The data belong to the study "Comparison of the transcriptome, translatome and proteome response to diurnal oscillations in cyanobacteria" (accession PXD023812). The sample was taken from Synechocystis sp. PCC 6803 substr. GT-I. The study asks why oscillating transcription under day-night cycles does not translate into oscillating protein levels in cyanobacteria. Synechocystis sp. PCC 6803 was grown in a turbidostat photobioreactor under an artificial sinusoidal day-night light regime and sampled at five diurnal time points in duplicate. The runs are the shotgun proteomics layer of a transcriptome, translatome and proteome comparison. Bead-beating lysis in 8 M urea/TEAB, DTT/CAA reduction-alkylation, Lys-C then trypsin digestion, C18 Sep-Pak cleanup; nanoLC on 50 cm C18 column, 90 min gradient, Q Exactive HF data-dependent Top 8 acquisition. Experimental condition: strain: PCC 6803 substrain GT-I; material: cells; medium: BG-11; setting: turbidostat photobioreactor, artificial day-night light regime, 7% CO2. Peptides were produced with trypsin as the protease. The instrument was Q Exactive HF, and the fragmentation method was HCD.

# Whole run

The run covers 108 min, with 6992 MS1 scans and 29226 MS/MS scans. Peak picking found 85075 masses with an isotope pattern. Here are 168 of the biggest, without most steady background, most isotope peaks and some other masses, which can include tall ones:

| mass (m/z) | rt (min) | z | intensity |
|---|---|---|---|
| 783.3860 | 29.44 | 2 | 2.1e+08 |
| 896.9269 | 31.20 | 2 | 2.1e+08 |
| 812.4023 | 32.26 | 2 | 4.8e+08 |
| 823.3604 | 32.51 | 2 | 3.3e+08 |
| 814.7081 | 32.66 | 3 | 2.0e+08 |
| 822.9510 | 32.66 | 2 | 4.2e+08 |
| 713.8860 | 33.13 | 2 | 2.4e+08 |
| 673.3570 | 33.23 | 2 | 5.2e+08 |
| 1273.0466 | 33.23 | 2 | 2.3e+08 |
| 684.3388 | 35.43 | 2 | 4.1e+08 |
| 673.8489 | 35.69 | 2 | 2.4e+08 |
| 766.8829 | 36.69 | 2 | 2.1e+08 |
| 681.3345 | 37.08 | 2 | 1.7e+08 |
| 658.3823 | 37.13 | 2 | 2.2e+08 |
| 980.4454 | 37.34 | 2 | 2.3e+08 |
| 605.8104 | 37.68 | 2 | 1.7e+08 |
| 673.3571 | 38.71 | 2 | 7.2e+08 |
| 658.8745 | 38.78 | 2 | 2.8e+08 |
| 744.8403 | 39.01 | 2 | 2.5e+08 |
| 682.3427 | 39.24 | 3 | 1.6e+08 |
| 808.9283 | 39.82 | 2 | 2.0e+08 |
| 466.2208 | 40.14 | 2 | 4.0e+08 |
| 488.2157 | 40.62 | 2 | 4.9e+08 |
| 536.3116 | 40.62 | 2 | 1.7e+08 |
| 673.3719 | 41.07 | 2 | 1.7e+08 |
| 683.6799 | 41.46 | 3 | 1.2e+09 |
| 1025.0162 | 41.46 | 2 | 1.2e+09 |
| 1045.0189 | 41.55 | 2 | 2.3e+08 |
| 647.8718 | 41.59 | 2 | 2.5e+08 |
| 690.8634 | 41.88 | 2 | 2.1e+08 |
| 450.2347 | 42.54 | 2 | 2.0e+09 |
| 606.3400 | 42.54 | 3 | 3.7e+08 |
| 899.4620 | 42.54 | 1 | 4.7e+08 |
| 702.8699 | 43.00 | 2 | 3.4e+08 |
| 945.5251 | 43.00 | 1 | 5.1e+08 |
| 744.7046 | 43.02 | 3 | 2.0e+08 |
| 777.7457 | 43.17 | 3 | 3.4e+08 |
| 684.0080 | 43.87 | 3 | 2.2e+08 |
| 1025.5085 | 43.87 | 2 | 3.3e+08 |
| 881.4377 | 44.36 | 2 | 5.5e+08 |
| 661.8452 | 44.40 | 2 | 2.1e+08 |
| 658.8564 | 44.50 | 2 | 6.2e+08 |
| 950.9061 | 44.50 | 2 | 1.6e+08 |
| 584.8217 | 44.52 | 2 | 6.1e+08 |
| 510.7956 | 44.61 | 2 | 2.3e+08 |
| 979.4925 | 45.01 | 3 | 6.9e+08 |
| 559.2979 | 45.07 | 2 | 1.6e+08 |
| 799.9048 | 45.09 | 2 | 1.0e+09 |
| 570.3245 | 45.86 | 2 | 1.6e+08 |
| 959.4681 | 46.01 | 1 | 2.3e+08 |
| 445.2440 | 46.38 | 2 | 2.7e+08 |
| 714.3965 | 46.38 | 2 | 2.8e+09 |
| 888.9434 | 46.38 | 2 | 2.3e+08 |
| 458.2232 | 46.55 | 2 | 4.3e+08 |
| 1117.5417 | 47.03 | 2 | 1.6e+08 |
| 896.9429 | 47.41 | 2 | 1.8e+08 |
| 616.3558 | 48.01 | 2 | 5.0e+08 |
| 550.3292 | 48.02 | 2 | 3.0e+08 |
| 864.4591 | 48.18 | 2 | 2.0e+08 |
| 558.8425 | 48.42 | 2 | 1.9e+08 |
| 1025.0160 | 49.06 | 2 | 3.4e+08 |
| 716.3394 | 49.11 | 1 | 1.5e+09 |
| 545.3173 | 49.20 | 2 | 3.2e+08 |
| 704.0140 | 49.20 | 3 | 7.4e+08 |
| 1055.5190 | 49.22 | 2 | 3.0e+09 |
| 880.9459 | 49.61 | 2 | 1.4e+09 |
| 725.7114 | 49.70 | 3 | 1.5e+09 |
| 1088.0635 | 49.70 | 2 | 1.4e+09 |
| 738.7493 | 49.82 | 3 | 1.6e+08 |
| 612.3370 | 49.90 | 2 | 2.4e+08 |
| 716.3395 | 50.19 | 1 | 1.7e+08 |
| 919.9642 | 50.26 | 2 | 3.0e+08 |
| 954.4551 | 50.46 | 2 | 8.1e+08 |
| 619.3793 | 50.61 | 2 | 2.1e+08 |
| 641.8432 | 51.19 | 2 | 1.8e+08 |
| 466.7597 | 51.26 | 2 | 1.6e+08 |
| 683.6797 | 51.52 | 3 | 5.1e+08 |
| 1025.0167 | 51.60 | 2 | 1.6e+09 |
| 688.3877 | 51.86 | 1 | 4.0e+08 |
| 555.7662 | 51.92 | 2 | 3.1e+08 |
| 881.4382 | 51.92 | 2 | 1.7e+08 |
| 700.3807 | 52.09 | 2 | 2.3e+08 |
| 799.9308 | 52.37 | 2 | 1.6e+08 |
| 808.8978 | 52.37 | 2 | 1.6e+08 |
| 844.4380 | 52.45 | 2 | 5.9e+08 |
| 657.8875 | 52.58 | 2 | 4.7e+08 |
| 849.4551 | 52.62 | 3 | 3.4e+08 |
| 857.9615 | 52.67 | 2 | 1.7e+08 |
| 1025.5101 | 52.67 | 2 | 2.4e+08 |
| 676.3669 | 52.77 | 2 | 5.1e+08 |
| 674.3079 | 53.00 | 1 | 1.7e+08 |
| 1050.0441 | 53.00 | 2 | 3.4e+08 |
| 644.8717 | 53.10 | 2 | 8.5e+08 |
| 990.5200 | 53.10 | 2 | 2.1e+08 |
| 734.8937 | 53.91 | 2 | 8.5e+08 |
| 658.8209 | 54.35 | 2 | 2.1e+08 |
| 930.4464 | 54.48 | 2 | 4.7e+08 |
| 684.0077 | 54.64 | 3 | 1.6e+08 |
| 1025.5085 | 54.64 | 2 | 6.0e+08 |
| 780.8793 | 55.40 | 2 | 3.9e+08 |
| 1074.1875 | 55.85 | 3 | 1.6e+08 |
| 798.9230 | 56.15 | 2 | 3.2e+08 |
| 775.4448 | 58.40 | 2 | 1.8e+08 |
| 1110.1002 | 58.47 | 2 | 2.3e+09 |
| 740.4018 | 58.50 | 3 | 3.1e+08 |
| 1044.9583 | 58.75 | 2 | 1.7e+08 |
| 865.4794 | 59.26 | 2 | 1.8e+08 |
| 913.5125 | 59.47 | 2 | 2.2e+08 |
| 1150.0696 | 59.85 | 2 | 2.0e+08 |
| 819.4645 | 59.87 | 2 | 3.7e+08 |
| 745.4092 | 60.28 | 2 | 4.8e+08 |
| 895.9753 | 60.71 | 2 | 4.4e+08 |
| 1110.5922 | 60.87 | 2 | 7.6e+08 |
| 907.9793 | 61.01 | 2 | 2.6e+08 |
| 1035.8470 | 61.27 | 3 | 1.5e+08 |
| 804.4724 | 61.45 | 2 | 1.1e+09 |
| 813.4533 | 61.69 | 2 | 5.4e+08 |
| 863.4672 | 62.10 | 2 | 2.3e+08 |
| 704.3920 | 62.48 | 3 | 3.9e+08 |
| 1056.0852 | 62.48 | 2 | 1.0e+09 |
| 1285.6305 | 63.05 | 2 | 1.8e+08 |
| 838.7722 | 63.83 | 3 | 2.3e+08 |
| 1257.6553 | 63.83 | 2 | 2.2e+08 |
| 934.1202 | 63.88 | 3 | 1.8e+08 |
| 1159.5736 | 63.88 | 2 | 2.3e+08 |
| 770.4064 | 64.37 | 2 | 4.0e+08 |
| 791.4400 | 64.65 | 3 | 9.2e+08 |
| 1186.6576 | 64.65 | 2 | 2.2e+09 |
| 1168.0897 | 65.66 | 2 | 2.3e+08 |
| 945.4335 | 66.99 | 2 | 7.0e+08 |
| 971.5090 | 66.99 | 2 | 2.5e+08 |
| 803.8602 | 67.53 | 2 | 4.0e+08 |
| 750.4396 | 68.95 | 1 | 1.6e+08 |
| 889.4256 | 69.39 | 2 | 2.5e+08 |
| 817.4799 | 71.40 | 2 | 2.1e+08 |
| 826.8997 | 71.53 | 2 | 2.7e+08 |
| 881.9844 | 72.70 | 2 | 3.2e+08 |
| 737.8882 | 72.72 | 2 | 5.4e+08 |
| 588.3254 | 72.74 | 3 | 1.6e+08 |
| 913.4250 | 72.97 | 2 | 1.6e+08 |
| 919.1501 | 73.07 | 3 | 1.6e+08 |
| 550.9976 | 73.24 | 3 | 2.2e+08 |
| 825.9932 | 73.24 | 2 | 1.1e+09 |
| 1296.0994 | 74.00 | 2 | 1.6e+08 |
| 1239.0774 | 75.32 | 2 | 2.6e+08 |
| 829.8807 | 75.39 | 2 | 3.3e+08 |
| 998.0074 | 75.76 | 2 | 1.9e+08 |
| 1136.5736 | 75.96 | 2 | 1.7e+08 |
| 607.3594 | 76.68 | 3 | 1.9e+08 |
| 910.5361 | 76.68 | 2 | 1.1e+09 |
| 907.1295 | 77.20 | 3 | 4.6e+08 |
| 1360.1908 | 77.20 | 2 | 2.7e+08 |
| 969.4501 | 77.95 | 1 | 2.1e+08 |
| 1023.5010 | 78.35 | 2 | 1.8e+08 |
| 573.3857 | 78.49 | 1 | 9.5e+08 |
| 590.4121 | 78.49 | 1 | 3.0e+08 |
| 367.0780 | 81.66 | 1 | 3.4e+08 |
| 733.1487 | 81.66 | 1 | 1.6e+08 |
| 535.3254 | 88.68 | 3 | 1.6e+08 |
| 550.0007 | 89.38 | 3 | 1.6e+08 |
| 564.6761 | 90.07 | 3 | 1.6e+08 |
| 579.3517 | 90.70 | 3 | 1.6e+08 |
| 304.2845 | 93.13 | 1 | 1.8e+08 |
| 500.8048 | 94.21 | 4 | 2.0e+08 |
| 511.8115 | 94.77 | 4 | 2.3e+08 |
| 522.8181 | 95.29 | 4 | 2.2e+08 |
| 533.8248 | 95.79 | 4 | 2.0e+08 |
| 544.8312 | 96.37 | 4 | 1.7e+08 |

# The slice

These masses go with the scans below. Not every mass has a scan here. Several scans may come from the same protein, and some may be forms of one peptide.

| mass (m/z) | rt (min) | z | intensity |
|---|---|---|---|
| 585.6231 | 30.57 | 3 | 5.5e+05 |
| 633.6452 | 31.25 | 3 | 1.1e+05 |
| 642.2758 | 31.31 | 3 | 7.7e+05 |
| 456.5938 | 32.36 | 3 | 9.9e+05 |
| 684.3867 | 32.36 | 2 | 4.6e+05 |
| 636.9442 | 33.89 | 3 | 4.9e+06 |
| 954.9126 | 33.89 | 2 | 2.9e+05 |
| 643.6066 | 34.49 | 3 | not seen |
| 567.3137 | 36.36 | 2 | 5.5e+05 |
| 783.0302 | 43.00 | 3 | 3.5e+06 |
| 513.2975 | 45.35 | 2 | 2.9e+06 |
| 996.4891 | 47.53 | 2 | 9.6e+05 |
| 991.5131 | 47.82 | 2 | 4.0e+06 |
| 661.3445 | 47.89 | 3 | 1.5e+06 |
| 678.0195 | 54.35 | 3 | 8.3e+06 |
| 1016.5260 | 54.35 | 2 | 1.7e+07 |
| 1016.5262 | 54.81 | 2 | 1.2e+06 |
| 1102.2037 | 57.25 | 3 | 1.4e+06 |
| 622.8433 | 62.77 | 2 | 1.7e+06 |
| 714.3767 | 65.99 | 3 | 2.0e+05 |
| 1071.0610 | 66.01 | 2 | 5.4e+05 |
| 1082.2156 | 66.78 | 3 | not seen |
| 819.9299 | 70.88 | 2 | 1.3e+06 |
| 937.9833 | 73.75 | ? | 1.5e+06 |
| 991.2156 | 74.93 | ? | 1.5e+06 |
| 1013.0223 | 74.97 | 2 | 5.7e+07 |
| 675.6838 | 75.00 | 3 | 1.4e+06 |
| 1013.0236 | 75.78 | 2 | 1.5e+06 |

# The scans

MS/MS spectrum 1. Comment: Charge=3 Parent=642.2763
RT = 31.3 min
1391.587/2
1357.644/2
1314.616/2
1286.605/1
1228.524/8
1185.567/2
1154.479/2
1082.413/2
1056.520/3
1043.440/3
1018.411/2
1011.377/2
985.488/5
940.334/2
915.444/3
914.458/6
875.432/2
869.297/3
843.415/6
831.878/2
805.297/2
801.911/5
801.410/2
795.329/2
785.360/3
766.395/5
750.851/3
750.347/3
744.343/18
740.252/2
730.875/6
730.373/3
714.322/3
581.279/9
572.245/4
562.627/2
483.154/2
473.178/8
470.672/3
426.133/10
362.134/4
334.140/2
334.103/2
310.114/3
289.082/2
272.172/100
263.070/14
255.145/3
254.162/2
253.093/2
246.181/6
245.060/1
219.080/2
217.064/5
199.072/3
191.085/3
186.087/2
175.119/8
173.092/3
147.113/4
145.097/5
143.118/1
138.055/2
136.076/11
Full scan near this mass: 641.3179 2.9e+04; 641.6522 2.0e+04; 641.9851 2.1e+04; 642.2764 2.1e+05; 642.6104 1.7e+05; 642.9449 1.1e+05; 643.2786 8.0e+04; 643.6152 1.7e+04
Peak assignments: immonium Y at 136.076; y1 at 175.119; internal GQ at 186.087; b2-CH4SO at 199.072; b2-H2O at 245.060; internal HD at 253.093; y2-H2O at 254.162; y2-NH3 at 255.145; b2 at 263.070; y2 at 272.172; internal GHD at 310.114; b3-CH4SO at 362.134; b3 at 426.133; internal YGHD at 473.178; b4 at 483.154; y5 at 581.279; b6 at 740.252; y6 at 744.343; y14 2+ at 750.347; y14 2+ iso1 at 750.851; b7-CH4SO at 805.297; y15 2+ at 831.878; y7 at 843.415; b7 at 869.297; b8 at 940.334; y9 at 985.488; b9 at 1011.377; b10-CH4SO at 1018.411; y10 at 1056.520; b10 at 1082.413; y11 at 1185.567; y12 at 1314.616
Peptide call: M[Oxidation]DYGQEEAAAVYGHDPR
Confidence: high, 99%

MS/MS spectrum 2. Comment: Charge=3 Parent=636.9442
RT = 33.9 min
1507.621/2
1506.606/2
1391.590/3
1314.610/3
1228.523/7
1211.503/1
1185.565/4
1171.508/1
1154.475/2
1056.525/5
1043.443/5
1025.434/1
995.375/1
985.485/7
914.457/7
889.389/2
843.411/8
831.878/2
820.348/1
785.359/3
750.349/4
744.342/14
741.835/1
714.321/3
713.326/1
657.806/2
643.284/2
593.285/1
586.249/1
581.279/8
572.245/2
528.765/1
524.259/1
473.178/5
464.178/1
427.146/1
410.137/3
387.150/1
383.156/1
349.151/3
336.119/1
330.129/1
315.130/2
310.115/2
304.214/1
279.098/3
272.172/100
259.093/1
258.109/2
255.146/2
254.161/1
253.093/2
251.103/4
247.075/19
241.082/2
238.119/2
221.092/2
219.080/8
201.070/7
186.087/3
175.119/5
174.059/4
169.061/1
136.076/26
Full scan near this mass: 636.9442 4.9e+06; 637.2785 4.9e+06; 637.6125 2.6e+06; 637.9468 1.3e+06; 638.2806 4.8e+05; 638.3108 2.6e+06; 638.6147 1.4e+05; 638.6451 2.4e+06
Compared with scan 1, this peptide measures about 16.00 Da lighter. Shared peaks include that scan's y6, y7, y9, y10, y11, y12, y14 2+ and y15 2+. Moved by the same mass: scan 1's b2 to 247.075, b3 to 410.137, b9 to 995.375.
Peak assignments: immonium Y at 136.076; y1 at 175.119; internal GQ at 186.087; a2 at 219.080; internal YG at 221.092; internal EE-H2O at 241.082; b2 at 247.075; internal DY-CO at 251.103; internal HD at 253.093; y2-H2O at 254.161; y2-NH3 at 255.146; internal QE at 258.109; internal EE at 259.093; y2 at 272.172; internal DY at 279.098; internal GHD at 310.115; internal GQE at 315.130; internal EEA at 330.129; internal DYG at 336.119; internal YGQ at 349.151; internal QEE at 387.150; b3 at 410.137; internal DYGQ at 464.178; internal YGHD at 473.178; y4 at 524.259; y10 2+ at 528.765; y5 at 581.279; y11 2+ at 593.285; y12 2+ at 657.806; y13-NH3 2+ at 713.326; y14-NH3 2+ at 741.835; y6 at 744.342; y14 2+ at 750.349; y15 2+ at 831.878; y7 at 843.411; y16 2+ at 889.389; y8 at 914.457; y9 at 985.485; b9 at 995.375; y10 at 1056.525; y11 at 1185.565; y12 at 1314.610
Peptide call: MDYGQEEAAAVYGHDPR
Confidence: high, 99%

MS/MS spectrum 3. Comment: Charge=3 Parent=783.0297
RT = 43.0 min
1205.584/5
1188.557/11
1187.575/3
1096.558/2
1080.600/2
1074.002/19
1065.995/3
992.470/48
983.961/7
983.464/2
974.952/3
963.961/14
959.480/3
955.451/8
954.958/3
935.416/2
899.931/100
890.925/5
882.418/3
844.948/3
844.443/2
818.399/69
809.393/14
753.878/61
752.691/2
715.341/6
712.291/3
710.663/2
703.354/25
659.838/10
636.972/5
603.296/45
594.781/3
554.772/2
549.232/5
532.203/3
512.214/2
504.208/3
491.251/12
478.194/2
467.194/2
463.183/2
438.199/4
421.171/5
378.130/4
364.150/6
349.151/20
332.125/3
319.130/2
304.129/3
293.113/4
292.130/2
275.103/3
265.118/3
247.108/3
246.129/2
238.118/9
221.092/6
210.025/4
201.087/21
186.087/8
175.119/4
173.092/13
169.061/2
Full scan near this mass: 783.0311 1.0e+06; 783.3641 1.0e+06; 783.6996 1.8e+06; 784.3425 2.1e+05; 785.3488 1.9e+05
Peak assignments: a2 at 173.092; y1 at 175.119; internal GQ at 186.087; b2 at 201.087; internal YG at 221.092; y3 2+ at 246.129; internal EY-CO at 265.118; internal EY-H2O at 275.103; internal QY at 292.130; internal EY at 293.113; internal YGQ at 349.151; b3 at 364.150; b4 at 421.171; internal EYGQ at 478.194; y3 at 491.251; internal YGQY at 512.214; b5-NH3 at 532.203; b5 at 549.232; y10 2+ at 554.772; y11-NH3 2+ at 594.781; y11 2+ at 603.296; y12 2+ at 659.838; y13 2+ at 703.354; b6 at 712.291; y14 2+ at 753.878; y15-H2O 2+ at 809.393; y15 2+ at 818.399; y16-H2O 2+ at 890.925; y16 2+ at 899.931; y8-NH3 at 935.416; y17-H2O 2+ at 954.958; y17-NH3 2+ at 955.451; y17 2+ at 963.961; y18-H2O 2+ at 983.464; y18-NH3 2+ at 983.961; y18 2+ at 992.470; y19 2+ at 1074.002; y11-H2O at 1187.575; y11-NH3 at 1188.557; y11 at 1205.584
Peptide call: AEYGQYETSIPGVFAAGDC[Carbamidomethyl]RR
Confidence: high, 99%

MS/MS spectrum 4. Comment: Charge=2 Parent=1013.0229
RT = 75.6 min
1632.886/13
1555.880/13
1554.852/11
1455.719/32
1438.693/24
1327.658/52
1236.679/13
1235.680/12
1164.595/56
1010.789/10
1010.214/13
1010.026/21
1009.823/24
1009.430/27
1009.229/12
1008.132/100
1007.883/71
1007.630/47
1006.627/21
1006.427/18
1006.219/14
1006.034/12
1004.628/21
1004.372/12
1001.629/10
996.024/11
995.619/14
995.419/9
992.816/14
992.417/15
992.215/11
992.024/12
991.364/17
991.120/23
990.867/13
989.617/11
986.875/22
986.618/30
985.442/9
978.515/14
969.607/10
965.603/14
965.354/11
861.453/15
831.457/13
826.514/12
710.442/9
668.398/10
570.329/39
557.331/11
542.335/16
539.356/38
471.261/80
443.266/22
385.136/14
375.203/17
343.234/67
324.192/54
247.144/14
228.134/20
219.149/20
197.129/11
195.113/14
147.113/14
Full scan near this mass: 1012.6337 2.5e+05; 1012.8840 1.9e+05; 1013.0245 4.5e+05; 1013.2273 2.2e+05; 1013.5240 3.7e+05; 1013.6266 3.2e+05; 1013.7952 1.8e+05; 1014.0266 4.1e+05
Peak assignments: y1 at 147.113; a2 at 197.129; b3 at 324.192; y3 at 343.234; internal FVQ at 375.203; a4 at 443.266; b4 at 471.261; y5 at 539.356; a5 at 542.335; b5 at 570.329; y6 at 668.398; y7 at 831.457; b7 at 861.453; y10 at 1164.595; y11 at 1327.658; y12-NH3 at 1438.693; y12 at 1455.719
Peptide call: [Gln->pyro-Glu]-QLVFVQYGEFYEPVPVK
Confidence: high, 99%

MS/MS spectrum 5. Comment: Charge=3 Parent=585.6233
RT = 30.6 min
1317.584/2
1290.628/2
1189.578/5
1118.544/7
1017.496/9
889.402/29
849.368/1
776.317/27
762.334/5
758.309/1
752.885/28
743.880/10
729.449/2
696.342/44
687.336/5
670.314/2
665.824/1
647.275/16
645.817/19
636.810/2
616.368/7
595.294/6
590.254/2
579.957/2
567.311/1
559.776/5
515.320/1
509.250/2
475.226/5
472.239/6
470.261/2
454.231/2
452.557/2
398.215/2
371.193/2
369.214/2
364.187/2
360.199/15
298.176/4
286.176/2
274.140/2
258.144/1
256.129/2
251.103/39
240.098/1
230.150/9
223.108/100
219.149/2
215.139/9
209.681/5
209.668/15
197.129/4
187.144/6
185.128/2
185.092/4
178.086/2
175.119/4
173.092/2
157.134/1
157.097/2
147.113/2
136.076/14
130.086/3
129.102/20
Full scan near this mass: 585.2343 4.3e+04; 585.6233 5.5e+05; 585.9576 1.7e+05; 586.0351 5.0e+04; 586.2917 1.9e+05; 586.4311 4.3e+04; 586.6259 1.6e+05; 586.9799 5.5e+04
Peak assignments: immonium Y at 136.076; internal TA at 173.092; y1 at 175.119; internal LT-CO at 187.144; internal LT-H2O at 197.129; internal LT at 215.139; a2 at 223.108; internal TK at 230.150; b2 at 251.103; internal TTA-H2O at 256.129; internal TTA at 274.140; y3 at 360.199; b3 at 364.187; y4 at 475.226; y9 2+ at 509.250; y10 2+ at 559.776; y5 at 590.254; y11 2+ at 595.294; y12-H2O 2+ at 636.810; y12 2+ at 645.817; y6 at 647.275; y13-H2O 2+ at 687.336; y13 2+ at 696.342; y14-H2O 2+ at 743.880; y14 2+ at 752.885; y7-H2O at 758.309; y7 at 776.317; y8 at 889.402; y9 at 1017.496; y10 at 1118.544; y11 at 1189.578; y12 at 1290.628
Peptide call: SYLTTATKIEGDDQGR
Confidence: high, 99%

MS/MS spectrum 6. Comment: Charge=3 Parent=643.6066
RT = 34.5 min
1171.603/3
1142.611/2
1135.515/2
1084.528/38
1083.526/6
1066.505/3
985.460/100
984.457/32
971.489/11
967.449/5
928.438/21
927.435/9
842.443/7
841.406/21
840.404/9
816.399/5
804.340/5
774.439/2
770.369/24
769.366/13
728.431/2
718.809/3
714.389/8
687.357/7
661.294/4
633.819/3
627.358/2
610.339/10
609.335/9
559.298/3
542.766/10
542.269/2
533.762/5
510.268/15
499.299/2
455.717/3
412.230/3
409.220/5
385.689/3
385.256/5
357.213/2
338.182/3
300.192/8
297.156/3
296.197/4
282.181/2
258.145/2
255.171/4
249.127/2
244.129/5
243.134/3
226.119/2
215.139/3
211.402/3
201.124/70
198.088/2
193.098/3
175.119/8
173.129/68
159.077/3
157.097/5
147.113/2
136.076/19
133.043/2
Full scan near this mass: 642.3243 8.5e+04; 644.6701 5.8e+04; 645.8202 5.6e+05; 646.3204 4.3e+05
Peak assignments: immonium Y at 136.076; y1 at 147.113; b2 at 159.077; y2-NH3 at 258.145; y3 at 412.230; y4-NH3 at 542.269; y4 at 559.298; y12 2+ at 661.294; y6 at 687.357; y13 2+ at 718.809; y15 2+ at 804.340; y7 at 816.399; y10 at 1135.515
Peptide call: TGYGNN[Deamidated]GEDGFEGAFHQK
Confidence: fairly high, 85%

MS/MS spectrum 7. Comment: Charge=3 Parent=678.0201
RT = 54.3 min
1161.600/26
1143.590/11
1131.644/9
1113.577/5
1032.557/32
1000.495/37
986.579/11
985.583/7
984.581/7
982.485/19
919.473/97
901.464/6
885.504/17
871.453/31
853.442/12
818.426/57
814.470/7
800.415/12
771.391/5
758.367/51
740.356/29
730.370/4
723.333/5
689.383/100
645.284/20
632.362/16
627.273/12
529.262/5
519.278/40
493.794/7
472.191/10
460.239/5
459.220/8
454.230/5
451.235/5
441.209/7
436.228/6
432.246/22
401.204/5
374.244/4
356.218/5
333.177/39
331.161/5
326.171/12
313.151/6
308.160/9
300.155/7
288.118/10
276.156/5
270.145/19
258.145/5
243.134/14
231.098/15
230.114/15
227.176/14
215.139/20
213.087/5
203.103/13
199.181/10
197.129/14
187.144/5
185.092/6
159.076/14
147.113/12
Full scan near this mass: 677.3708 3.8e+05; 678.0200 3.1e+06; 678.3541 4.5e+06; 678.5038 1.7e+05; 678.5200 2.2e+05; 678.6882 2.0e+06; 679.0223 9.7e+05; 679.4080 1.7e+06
Peak assignments: y1 at 147.113; b2 at 159.076; internal IT-CO at 187.144; internal IT-H2O at 197.129; internal LI-CO at 199.181; internal TE-CO at 203.103; internal TE-H2O at 213.087; internal IT at 215.139; internal LI at 227.176; b3 at 230.114; internal TE at 231.098; internal EL at 243.134; y2-H2O at 258.145; y2 at 276.156; internal TEG at 288.118; internal GEL at 300.155; b4-H2O at 313.151; b4 at 331.161; y3 at 333.177; internal ELI at 356.218; y8-NH3 2+ at 401.204; y4 at 432.246; b5-H2O at 441.209; y9-H2O 2+ at 451.235; b5 at 459.220; y9 2+ at 460.239; y5 at 519.278; b7-H2O at 627.273; y6 at 632.362; b7 at 645.284; y7 at 689.383; a8 at 730.370; b8-H2O at 740.356; b8 at 758.367; y8-H2O at 800.415; y8 at 818.426; b9-H2O at 853.442; b9 at 871.453; y9-H2O at 901.464; y9 at 919.473; b10-H2O at 982.485; b10 at 1000.495; y10 at 1032.557; b11 at 1113.577; y11-H2O at 1143.590; y11 at 1161.600
Peptide call: TGATQGELIEITEGLSVGEK
Confidence: high, 99%

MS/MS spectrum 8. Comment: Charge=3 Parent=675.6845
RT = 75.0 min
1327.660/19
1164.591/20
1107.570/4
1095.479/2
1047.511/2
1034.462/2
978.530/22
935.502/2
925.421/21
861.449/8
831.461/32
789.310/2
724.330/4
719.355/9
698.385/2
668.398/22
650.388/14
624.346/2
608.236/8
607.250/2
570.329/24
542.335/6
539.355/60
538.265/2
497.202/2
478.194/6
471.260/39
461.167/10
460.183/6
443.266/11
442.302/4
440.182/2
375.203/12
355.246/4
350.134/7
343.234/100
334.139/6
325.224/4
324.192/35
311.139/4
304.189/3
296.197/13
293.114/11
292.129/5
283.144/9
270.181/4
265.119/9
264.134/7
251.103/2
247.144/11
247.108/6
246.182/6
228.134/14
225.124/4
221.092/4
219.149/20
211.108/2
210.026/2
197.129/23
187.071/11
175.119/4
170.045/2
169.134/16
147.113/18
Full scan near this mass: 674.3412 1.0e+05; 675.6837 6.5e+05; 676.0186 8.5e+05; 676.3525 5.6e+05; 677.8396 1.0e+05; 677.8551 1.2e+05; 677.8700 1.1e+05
Same neutral mass as scan 4, at another charge. Shared peaks include that scan's b7, y1, y3, y5, y6, y7, y10 and y11.
Peak assignments: y1 at 147.113; internal GE at 187.071; a2 at 197.129; internal VF-CO at 219.149; internal YG at 221.092; b2 at 225.124; internal VQ at 228.134; y2 at 246.182; internal VF at 247.144; internal QY-CO at 264.134; internal YE-CO at 265.119; y5 2+ at 270.181; internal FY-CO at 283.144; internal QY at 292.129; internal YE at 293.114; a3 at 296.197; internal FY at 311.139; b3 at 324.192; y3-H2O at 325.224; internal GEF at 334.139; y3 at 343.234; internal YGE at 350.134; internal FVQ at 375.203; internal EFY at 440.182; y4 at 442.302; a4 at 443.266; b4 at 471.260; internal QYGE at 478.194; internal YGEF at 497.202; internal FVQY at 538.265; y5 at 539.355; a5 at 542.335; b5 at 570.329; y6-H2O at 650.388; y6 at 668.398; b6 at 698.385; y12-H2O 2+ at 719.355; y7 at 831.461; b7 at 861.449; y8 at 978.530; b9 at 1047.511; y9 at 1107.570; y10 at 1164.591; y11 at 1327.660
Peptide call: [Gln->pyro-Glu]-QLVFVQYGEFYEPVPVK
Confidence: high, 99%

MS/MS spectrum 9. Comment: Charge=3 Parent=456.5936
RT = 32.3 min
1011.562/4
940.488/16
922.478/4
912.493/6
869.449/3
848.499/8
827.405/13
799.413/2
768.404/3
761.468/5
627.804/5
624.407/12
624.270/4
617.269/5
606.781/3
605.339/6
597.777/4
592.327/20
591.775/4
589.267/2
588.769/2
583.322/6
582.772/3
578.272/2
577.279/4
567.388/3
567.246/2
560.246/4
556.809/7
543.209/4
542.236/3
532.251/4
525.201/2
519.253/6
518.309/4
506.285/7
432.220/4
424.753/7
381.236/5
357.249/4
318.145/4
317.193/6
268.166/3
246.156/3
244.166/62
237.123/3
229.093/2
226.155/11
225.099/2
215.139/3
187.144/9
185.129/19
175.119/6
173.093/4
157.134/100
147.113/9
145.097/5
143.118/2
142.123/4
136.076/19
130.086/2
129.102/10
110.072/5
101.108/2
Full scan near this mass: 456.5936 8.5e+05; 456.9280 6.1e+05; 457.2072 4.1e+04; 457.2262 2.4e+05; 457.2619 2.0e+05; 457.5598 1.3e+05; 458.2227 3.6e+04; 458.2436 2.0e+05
Peak assignments: immonium K at 101.108; immonium H at 110.072; y1-H2O at 129.102; y1-NH3 at 130.086; immonium Y at 136.076; internal AT-CO at 145.097; y1 at 147.113; a2 at 157.134; internal AT at 173.093; b2 at 185.129; internal SH at 225.099; y2-H2O at 226.155; y2 at 244.166; internal GPL at 268.166; y3 at 357.249; y7 2+ at 381.236; y8 2+ at 424.753; y9 2+ at 506.285; y10 2+ at 556.809; y5 at 567.388; y11-H2O 2+ at 583.322; y11 2+ at 592.327; y6 at 624.407; y7 at 761.468; y8 at 848.499; y9 at 1011.562
Peptide call: AIATYSHGPLLPK
Confidence: high, 99%

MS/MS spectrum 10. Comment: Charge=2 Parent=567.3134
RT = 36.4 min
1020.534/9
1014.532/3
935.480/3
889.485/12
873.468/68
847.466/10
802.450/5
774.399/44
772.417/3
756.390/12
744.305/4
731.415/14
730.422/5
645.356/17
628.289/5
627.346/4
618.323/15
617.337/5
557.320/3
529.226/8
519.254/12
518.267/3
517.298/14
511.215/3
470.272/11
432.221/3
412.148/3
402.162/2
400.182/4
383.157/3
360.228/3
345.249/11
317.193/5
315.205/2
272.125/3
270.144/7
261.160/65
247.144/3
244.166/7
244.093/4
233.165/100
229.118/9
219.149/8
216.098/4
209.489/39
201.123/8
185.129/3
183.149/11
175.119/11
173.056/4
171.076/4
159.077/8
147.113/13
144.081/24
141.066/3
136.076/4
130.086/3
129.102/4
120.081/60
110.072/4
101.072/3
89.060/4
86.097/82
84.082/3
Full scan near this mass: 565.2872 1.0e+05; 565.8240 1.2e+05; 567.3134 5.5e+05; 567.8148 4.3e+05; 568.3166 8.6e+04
Peak assignments: immonium K-NH3 at 84.082; immonium L/I at 86.097; immonium Q at 101.072; immonium F at 120.081; y1-H2O at 129.102; y1-NH3 at 130.086; y1 at 147.113; internal GD at 173.056; internal VE-CO at 201.123; internal FV-CO at 219.149; internal VE at 229.118; a2 at 233.165; internal FV at 247.144; b2 at 261.160; internal GDV at 272.125; y3 at 345.249; b3 at 360.228; internal QGDV at 400.182; y5 at 517.298; y6-H2O at 627.346; y6 at 645.356; y7-H2O at 756.390; y7 at 774.399; y8 at 873.468; y9 at 1020.534
Peptide call: LFVEQGDVVK
Confidence: high, 99%

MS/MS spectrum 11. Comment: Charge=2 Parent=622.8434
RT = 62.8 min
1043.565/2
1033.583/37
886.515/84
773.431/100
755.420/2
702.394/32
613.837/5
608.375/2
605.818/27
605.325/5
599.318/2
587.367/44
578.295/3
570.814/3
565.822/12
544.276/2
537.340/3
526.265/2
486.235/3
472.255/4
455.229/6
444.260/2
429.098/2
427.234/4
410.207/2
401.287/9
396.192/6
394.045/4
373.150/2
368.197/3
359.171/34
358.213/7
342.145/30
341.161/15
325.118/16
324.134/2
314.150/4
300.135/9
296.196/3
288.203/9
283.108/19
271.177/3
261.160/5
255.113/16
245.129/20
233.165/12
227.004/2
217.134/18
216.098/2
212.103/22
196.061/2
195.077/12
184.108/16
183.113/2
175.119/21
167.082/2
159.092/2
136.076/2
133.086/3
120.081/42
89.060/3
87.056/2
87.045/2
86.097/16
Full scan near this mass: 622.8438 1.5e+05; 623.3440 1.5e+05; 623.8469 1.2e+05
Peak assignments: immonium L/I at 86.097; a1 at 87.056; immonium F at 120.081; immonium W at 159.092; y1 at 175.119; a2 at 184.108; b2-NH3 at 195.077; b2 at 212.103; internal PF-CO at 217.134; internal FL-CO at 233.165; internal PF at 245.129; internal FL at 261.160; y2-NH3 at 271.177; y2 at 288.203; b3-H2O at 341.161; b3-NH3 at 342.145; internal PFL at 358.213; b3 at 359.171; internal ADW at 373.150; y3 at 401.287; a4 at 444.260; b4-NH3 at 455.229; b4 at 472.255; internal LADW at 486.235; b5-NH3 at 526.265; internal PFLAD at 544.276; y9 2+ at 565.822; y4 at 587.367; precursor-H2O 2+ at 613.837; y5 at 702.394; y6-H2O at 755.420; y6 at 773.431; y7 at 886.515; y8 at 1033.583
Peptide call: NPFLADWLIR
Confidence: high, 99%

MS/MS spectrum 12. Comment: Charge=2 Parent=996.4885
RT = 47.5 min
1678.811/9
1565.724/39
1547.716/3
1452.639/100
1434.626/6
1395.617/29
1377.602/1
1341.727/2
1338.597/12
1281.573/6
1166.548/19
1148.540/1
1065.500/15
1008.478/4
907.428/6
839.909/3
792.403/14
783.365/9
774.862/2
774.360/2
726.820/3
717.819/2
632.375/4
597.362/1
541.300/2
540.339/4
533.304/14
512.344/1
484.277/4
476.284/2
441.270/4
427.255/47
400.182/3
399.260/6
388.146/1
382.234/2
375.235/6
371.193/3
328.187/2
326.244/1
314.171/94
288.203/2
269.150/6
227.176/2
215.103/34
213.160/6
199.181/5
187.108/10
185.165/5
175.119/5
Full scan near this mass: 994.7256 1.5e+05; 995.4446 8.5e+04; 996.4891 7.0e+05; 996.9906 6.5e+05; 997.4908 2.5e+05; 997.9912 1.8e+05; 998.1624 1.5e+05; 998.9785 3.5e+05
Peak assignments: y1 at 175.119; internal VI-CO at 185.165; a2 at 187.108; internal II-CO at 199.181; internal VI at 213.160; b2 at 215.103; internal II at 227.176; y2 at 288.203; b3 at 314.171; internal VII at 326.244; y3 at 375.235; a4 at 399.260; b4 at 427.255; y4 at 476.284; a5 at 512.344; y5 at 533.304; b5 at 540.339; b6 at 597.362; y6 at 632.375; y15-H2O 2+ at 717.819; y15 2+ at 726.820; y16-H2O 2+ at 774.360; y16-H2O 2+ iso1 at 774.862; y16 2+ at 783.365; y7 at 792.403; y17 2+ at 839.909; y8 at 907.428; y9 at 1008.478; y10 at 1065.500; y11-H2O at 1148.540; y11 at 1166.548; y12 at 1281.573; y13 at 1338.597; y14-H2O at 1377.602; y14 at 1395.617; y15-H2O at 1434.626; y15 at 1452.639; y16-H2O at 1547.716; y16 at 1565.724; y17 at 1678.811
Peptide call: DVVIIGGGDTGTDC[Carbamidomethyl]VGTSLR
Confidence: high, 99%

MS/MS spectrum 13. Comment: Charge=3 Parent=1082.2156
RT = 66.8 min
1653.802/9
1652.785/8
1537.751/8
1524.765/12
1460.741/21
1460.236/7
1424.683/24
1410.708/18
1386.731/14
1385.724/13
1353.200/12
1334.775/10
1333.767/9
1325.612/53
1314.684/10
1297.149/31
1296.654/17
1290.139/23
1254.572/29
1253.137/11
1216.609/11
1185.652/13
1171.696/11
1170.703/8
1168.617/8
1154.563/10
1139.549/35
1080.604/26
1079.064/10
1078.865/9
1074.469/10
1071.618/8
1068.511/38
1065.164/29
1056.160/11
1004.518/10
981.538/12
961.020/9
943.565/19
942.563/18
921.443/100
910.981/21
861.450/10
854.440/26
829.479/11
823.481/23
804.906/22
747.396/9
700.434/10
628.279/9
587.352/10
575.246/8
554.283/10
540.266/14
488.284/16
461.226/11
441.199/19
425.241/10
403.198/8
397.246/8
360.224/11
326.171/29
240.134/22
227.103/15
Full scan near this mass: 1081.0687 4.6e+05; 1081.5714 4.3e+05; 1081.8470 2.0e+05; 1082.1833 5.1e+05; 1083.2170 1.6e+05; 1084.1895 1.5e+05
Peak assignments: internal PE at 227.103; b3 at 326.171; a4 at 397.246; b4 at 425.241; internal PEVD at 441.199; y8 2+ at 461.226; b5 at 540.266; internal PEVDI at 554.283; internal PGQMVD at 628.279; b14 2+ at 747.396; b16 2+ at 854.440; b17 2+ at 910.981; y8 at 921.443; y9 at 1068.511; b10 at 1080.604; y10 at 1139.549; y23 2+ at 1253.137; y11 at 1254.572; y24 2+ at 1296.654; y24 2+ iso1 at 1297.149; y12 at 1325.612; y25 2+ at 1353.200; y26 2+ at 1410.708; y13 at 1424.683; y27 2+ at 1460.236; y27 2+ iso1 at 1460.741; y28 2+ at 1524.765; y14 at 1537.751; y15 at 1652.785; y15 iso1 at 1653.802
Peptide call: VPEVDISALRPGQMVDIVADAFPNETFTGR
Confidence: high, 99%

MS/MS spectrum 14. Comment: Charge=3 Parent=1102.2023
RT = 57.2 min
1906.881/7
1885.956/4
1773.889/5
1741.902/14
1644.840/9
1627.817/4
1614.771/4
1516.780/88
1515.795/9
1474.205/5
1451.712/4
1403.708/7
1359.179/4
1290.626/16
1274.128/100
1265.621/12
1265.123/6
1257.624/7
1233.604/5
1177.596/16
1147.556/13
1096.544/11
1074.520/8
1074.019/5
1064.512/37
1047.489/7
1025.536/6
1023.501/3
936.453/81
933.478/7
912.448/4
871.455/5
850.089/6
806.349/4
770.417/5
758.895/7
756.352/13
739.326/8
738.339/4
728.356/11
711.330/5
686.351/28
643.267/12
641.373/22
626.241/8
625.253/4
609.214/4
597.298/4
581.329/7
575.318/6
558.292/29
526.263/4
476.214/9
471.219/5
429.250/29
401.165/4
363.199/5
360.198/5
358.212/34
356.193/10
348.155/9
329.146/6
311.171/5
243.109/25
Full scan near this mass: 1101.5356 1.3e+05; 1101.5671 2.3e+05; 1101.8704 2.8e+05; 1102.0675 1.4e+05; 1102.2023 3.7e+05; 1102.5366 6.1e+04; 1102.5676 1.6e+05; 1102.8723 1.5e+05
Peak assignments: b2 at 243.109; b3 at 356.193; y3 at 360.198; internal LDDG at 401.165; b4 at 471.219; b6-H2O at 625.253; b6-NH3 at 626.241; y6 at 641.373; b6 at 643.267; a7 at 728.356; b7-H2O at 738.339; b7-NH3 at 739.326; b7 at 756.352; y13 2+ at 758.895; y7 at 770.417; y15 2+ at 871.455; y8 at 933.478; y18 2+ at 1023.501; y19 2+ at 1074.019; y19 2+ iso1 at 1074.520; y9 at 1096.544; y20 2+ at 1147.556; y10 at 1233.604; y23-H2O 2+ at 1265.123; y23-NH3 2+ at 1265.621; y23 2+ at 1274.128; y11 at 1290.626; y25 2+ at 1359.179; y12 at 1403.708; y27 2+ at 1474.205; y13 at 1516.780; y14-NH3 at 1627.817; y14 at 1644.840; y15 at 1741.902; y17 at 1885.956
Peptide call: NQLDDGIPGVFTC[Carbamidomethyl]GSPQLLGHYYEPALGQR picked at isotope +2
Confidence: high, 99%

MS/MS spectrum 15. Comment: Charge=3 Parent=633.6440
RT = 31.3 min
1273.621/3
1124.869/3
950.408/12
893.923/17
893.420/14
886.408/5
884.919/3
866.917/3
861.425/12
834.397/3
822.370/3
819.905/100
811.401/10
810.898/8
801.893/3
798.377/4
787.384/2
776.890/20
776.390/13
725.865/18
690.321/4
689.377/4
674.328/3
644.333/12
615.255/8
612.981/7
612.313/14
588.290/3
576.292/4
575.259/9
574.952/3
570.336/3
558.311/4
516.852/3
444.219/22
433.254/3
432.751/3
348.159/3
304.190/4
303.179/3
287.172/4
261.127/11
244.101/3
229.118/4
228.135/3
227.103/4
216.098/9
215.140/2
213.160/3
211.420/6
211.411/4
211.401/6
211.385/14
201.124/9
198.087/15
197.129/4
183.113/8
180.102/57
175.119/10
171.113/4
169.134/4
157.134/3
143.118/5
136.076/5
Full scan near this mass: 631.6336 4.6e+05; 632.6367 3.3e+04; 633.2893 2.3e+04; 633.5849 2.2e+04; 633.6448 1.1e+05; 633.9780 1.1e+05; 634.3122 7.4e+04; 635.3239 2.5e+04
Peak assignments: immonium Y at 136.076; y1 at 175.119; b2-CH4SO at 197.129; b2 at 261.127; y2 at 303.179; b3 at 348.159; y9 2+ at 558.311; y4 at 576.292; precursor-CH4SO 3+ at 612.313; y11 2+ at 644.333; y5 at 689.377; y12 2+ at 725.865; y13 2+ at 776.390; y13 2+ iso1 at 776.890; y14-H2O 2+ at 810.898; y14-H2O 2+ iso1 at 811.401; y14 2+ at 819.905; y15-CH4SO 2+ at 861.425; y15 2+ at 893.420; y15 2+ iso1 at 893.923
Peptide call: LM[Oxidation]STYGDRGNVIC[Carbamidomethyl]IQR
Confidence: high, 99%

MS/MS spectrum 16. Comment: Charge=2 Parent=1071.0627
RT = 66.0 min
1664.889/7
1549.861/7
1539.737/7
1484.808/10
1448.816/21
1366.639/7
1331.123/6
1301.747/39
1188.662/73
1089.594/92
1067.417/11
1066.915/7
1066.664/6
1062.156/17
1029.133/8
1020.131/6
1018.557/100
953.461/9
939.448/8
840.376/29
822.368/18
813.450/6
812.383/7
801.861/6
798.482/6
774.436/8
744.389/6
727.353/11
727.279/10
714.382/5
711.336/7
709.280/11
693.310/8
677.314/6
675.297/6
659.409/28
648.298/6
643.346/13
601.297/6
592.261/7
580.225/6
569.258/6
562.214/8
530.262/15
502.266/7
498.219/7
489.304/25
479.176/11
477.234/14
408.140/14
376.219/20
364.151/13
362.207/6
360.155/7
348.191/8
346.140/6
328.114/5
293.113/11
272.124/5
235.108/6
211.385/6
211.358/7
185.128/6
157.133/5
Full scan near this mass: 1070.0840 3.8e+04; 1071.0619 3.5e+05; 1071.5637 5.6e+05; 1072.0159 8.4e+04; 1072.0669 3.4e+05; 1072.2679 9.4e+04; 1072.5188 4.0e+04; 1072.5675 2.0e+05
Peak assignments: a2 at 157.133; b2 at 185.128; internal AY at 235.108; internal YE at 293.113; internal AYE-H2O at 346.140; b3 at 348.191; internal PFD at 360.155; internal TFI at 362.207; internal AYE at 364.151; y3 at 376.219; internal YED at 408.140; b4 at 477.234; internal AYED at 479.176; y4 at 489.304; internal PFDGI at 530.262; b5 at 592.261; internal PFDGII at 643.346; y6 at 659.409; b6-H2O at 675.297; b6 at 693.310; y7 at 774.436; a7 at 812.383; b7-H2O at 822.368; b7 at 840.376; b8 at 953.461; y9 at 1018.557; y10 at 1089.594; y11 at 1188.662; y12 at 1301.747; y13 at 1448.816; b14 at 1539.737; y14 at 1549.861; y15 at 1664.889
Peptide call: IAYEDTFIVAPFDGIITQK
Confidence: high, 99%

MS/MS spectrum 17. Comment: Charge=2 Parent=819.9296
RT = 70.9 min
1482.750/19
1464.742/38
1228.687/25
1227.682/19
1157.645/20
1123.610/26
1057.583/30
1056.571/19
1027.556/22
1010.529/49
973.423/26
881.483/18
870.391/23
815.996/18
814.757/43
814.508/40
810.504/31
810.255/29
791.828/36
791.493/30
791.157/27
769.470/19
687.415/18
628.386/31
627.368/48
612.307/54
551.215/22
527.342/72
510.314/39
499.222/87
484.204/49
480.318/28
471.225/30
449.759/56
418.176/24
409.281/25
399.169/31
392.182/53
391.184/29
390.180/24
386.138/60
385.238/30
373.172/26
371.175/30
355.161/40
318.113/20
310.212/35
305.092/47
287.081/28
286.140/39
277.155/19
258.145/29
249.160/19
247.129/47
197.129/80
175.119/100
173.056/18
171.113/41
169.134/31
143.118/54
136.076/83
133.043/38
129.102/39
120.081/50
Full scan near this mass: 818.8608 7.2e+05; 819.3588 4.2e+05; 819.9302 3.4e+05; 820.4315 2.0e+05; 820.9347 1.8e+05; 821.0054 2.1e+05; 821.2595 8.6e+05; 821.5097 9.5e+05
Peak assignments: y1 at 175.119; y6 2+ at 385.238; b3 at 386.138; y7 2+ at 449.759; a4 at 471.225; b4 at 499.222; y4-NH3 at 510.314; y4 at 527.342; b5 at 612.307; y10 2+ at 627.368; y6 at 769.470; b7 at 870.391; y7-NH3 at 881.483; y8-NH3 at 1010.529; y8 at 1027.556; y9-NH3 at 1123.610; b12 at 1464.742
Peptide call: C[Pyro-carbamidomethyl]LEIIEELEPVRR
Confidence: medium, 70%

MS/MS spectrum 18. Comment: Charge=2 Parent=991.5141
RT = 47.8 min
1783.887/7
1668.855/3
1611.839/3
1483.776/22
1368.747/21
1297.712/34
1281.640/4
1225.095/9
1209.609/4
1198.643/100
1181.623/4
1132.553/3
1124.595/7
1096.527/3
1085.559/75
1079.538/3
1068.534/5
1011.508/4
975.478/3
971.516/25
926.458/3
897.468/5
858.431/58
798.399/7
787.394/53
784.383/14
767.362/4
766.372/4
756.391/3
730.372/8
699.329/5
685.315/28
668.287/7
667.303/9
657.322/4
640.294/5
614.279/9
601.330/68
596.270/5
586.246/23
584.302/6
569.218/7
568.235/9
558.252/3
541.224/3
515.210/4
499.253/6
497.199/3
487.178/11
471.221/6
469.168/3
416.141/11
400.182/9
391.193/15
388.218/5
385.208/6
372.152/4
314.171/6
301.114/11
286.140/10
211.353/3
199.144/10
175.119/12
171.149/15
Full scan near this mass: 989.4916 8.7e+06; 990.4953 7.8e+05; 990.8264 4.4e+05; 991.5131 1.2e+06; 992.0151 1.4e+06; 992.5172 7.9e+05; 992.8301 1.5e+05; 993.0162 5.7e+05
Peak assignments: a2 at 171.149; y1 at 175.119; b2 at 199.144; internal DAV at 286.140; internal DGQ at 301.114; b3 at 314.171; internal GQDA at 372.152; y3 at 391.193; internal VDGQ at 400.182; internal DGQD at 416.141; b5 at 499.253; y5-NH3 at 584.302; b6-H2O at 596.270; y5 at 601.330; b6 at 614.279; a7 at 657.322; b7-H2O at 667.303; b7-NH3 at 668.287; b7 at 685.315; y6 at 730.372; a8 at 756.391; b8-H2O at 766.372; b8-NH3 at 767.362; b8 at 784.383; y7 at 787.394; y8 at 858.431; b9 at 897.468; y9 at 971.516; b10 at 1011.508; y10-NH3 at 1068.534; y10 at 1085.559; b11 at 1124.595; y11-NH3 at 1181.623; y11 at 1198.643; y12 at 1297.712; y13 at 1368.747; y14 at 1483.776; y15 at 1611.839; y16 at 1668.855; y17 at 1783.887
Peptide call: VVDGQDAVINLAGEPISER
Confidence: high, 99%

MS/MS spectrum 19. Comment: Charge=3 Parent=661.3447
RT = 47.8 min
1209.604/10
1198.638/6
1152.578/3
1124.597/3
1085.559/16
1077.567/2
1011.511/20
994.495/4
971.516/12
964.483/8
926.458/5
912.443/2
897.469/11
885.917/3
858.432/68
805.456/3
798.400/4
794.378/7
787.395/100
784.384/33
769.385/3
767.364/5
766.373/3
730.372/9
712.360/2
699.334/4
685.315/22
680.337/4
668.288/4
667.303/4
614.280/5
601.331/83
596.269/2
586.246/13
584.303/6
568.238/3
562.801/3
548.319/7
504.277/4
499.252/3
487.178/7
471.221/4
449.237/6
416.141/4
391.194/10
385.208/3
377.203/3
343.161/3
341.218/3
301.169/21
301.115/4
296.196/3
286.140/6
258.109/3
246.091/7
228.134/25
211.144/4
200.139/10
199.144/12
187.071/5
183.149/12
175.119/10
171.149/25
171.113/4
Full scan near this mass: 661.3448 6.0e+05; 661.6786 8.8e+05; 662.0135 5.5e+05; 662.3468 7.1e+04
The same neutral mass as scan 18, at another charge and at about the same time. The peaks in common include that scan's y3, y5, y6, y7, y8, y9, y10 and y11.
Peak assignments: internal AV at 171.113; a2 at 171.149; y1 at 175.119; internal PI-CO at 183.149; internal DA at 187.071; b2 at 199.144; internal IN-CO at 200.139; internal PI at 211.144; internal IN at 228.134; internal AGE at 258.109; internal DAV at 286.140; internal DGQ at 301.115; y5 2+ at 301.169; internal INL at 341.218; y3 at 391.194; internal DGQD at 416.141; b5 at 499.252; y4 at 504.277; y5-NH3 at 584.303; b6-H2O at 596.269; y5 at 601.331; b6 at 614.280; b7-H2O at 667.303; b7-NH3 at 668.288; b7 at 685.315; y6-H2O at 712.360; y6 at 730.372; b8-H2O at 766.373; b8-NH3 at 767.364; y7-H2O at 769.385; b8 at 784.384; y7 at 787.395; y8 at 858.432; b9 at 897.469; y9 at 971.516; b10 at 1011.511; y10 at 1085.559; b11 at 1124.597; y11 at 1198.638
Peptide call: VVDGQDAVINLAGEPISER
Confidence: high, 99%

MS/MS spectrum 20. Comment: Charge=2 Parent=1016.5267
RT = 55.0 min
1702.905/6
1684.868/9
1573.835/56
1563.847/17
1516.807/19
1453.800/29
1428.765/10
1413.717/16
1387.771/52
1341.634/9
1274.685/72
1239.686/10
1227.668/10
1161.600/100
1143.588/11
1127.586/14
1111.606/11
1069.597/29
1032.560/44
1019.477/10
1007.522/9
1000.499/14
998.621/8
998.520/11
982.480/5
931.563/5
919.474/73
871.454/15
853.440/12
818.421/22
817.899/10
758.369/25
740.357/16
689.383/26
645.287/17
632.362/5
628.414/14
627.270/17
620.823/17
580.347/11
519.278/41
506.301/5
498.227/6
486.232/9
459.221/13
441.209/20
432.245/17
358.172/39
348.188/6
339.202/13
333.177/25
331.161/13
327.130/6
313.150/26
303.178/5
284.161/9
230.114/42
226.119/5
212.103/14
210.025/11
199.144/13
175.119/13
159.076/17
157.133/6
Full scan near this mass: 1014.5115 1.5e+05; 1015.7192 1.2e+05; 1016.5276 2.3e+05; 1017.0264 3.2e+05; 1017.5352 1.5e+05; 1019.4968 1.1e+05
The same neutral mass as scan 7, at another charge. Recurring here: scan 7's y4, y5, y6, y7, y8, y9, y10 and y11.
Peak assignments: b2 at 159.076; b3-H2O at 212.103; b3 at 230.114; b4-H2O at 313.150; b4 at 331.161; y3 at 333.177; internal GATQ at 358.172; y4 at 432.245; b5-H2O at 441.209; b5 at 459.221; b6-H2O at 498.227; y5 at 519.278; b7-H2O at 627.270; y6 at 632.362; b7 at 645.287; y7 at 689.383; b8-H2O at 740.357; b8 at 758.369; y8 at 818.421; b9-H2O at 853.440; b9 at 871.454; y9 at 919.474; b10-H2O at 982.480; b10 at 1000.499; precursor-H2O 2+ at 1007.522; y10 at 1032.560; y11-H2O at 1143.588; y11 at 1161.600; y12 at 1274.685; y13 at 1387.771; y14 at 1516.807; y15 at 1573.835; y16-NH3 at 1684.868
Peptide call: TGATQGELIEITEGLSVGEK
Confidence: high, 99%

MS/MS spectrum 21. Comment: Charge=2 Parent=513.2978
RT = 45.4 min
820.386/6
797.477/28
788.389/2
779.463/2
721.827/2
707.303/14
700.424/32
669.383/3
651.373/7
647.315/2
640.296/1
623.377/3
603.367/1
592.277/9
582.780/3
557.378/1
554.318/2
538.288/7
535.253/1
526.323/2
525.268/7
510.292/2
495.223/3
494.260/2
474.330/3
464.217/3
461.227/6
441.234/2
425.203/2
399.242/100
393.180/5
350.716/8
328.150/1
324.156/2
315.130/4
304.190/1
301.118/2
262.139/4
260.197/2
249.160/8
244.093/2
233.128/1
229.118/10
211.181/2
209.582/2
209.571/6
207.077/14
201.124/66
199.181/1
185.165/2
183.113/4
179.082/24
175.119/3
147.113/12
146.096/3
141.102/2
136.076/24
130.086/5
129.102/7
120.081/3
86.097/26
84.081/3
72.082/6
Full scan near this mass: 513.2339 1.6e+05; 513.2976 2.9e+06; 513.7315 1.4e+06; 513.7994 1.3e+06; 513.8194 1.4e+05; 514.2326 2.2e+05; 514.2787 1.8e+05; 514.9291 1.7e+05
Peak assignments: immonium K-NH3 at 84.081; immonium L/I at 86.097; y1-H2O at 129.102; y1-NH3 at 130.086; y1 at 147.113; a2 at 201.124; b2 at 229.118; y2 at 260.197; internal PPE at 324.156; internal PET at 328.150; y6 2+ at 350.716; y7 2+ at 399.242; internal PPET at 425.203; internal PETL at 441.234; y4 at 474.330; internal PPETL at 538.288; internal PETLL at 554.318; y5 at 603.367; internal PPETLL at 651.373; y6 at 700.424; y7-H2O at 779.463; y7 at 797.477
Peptide call: DLPPETLLK
Confidence: high, 99%

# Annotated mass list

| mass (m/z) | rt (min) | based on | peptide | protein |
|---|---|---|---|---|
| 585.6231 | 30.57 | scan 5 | SYLTTATKIEGDDQGR | gltD |
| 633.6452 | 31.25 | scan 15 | LM[Oxidation]STYGDRGNVIC[Carbamidomethyl]IQR | gatD |
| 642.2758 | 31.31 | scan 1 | M[Oxidation]DYGQEEAAAVYGHDPR | gltD |
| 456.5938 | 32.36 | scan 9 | AIATYSHGPLLPK | gatD |
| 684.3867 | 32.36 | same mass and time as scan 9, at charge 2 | AIATYSHGPLLPK | gatD |
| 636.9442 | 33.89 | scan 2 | MDYGQEEAAAVYGHDPR | gltD |
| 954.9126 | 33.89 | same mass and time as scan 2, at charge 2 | MDYGQEEAAAVYGHDPR | gltD |
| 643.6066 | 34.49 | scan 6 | TGYGNN[Deamidated]GEDGFEGAFHQK | gatD |
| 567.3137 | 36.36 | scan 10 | LFVEQGDVVK | Slr1207 protein (P73357) |
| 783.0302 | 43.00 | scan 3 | AEYGQYETSIPGVFAAGDC[Carbamidomethyl]RR | gltD |
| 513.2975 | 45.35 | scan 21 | DLPPETLLK | gltD |
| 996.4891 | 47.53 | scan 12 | DVVIIGGGDTGTDC[Carbamidomethyl]VGTSLR | gltD |
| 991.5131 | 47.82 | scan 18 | VVDGQDAVINLAGEPISER | slr1223 |
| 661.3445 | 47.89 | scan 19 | VVDGQDAVINLAGEPISER | slr1223 |
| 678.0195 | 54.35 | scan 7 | TGATQGELIEITEGLSVGEK | Slr0793 protein (Q55934) |
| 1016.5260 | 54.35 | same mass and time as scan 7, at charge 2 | TGATQGELIEITEGLSVGEK | Slr0793 protein (Q55934) |
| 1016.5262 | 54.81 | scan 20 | TGATQGELIEITEGLSVGEK | Slr0793 protein (Q55934) |
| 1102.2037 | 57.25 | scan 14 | NQLDDGIPGVFTC[Carbamidomethyl]GSPQLLGHYYEPALGQR picked at isotope +2 | gatD |
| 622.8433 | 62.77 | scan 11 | NPFLADWLIR | gatD |
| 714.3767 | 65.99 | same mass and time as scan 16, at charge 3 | IAYEDTFIVAPFDGIITQK | Slr1207 protein (P73357) |
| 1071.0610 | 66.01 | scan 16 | IAYEDTFIVAPFDGIITQK | Slr1207 protein (P73357) |
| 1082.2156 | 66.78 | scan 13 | VPEVDISALRPGQMVDIVADAFPNETFTGR | Slr1207 protein (P73357) |
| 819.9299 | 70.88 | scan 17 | C[Pyro-carbamidomethyl]LEIIEELEPVRR (uncertain) | trpE2, if the peptide is right |
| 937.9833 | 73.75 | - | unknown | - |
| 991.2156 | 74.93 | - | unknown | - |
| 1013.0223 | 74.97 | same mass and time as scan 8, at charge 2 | [Gln->pyro-Glu]-QLVFVQYGEFYEPVPVK | Slr0793 protein (Q55934) |
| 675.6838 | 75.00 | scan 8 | [Gln->pyro-Glu]-QLVFVQYGEFYEPVPVK | Slr0793 protein (Q55934) |
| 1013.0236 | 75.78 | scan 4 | [Gln->pyro-Glu]-QLVFVQYGEFYEPVPVK | Slr0793 protein (Q55934) |

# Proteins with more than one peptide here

- Scans 1, 2, 3, 5, 12 and 21: 5 peptides of NADH-glutamate synthase small subunit (gltD, P72762). These scans cover residues 229-237, 294-313, 347-379 and 444-464 of its 494 residues.
- Scans 4, 7, 8 and 20: 2 peptides of Slr0793 protein (slr0793, Q55934). These scans cover residues 84-120 of its 215 residues.
- Scans 6, 9, 11, 14 and 15: 5 peptides of Lipid II isoglutaminyl synthase (glutamine-hydrolyzing) subunit GatD (gatD, P73734). These scans cover residues 12-27, 83-112 and 183-223 of its 256 residues.
- Scans 10, 13 and 16: 3 peptides of Slr1207 protein (slr1207, P73357). These scans cover residues 87-96, 305-323 and 361-390 of its 514 residues.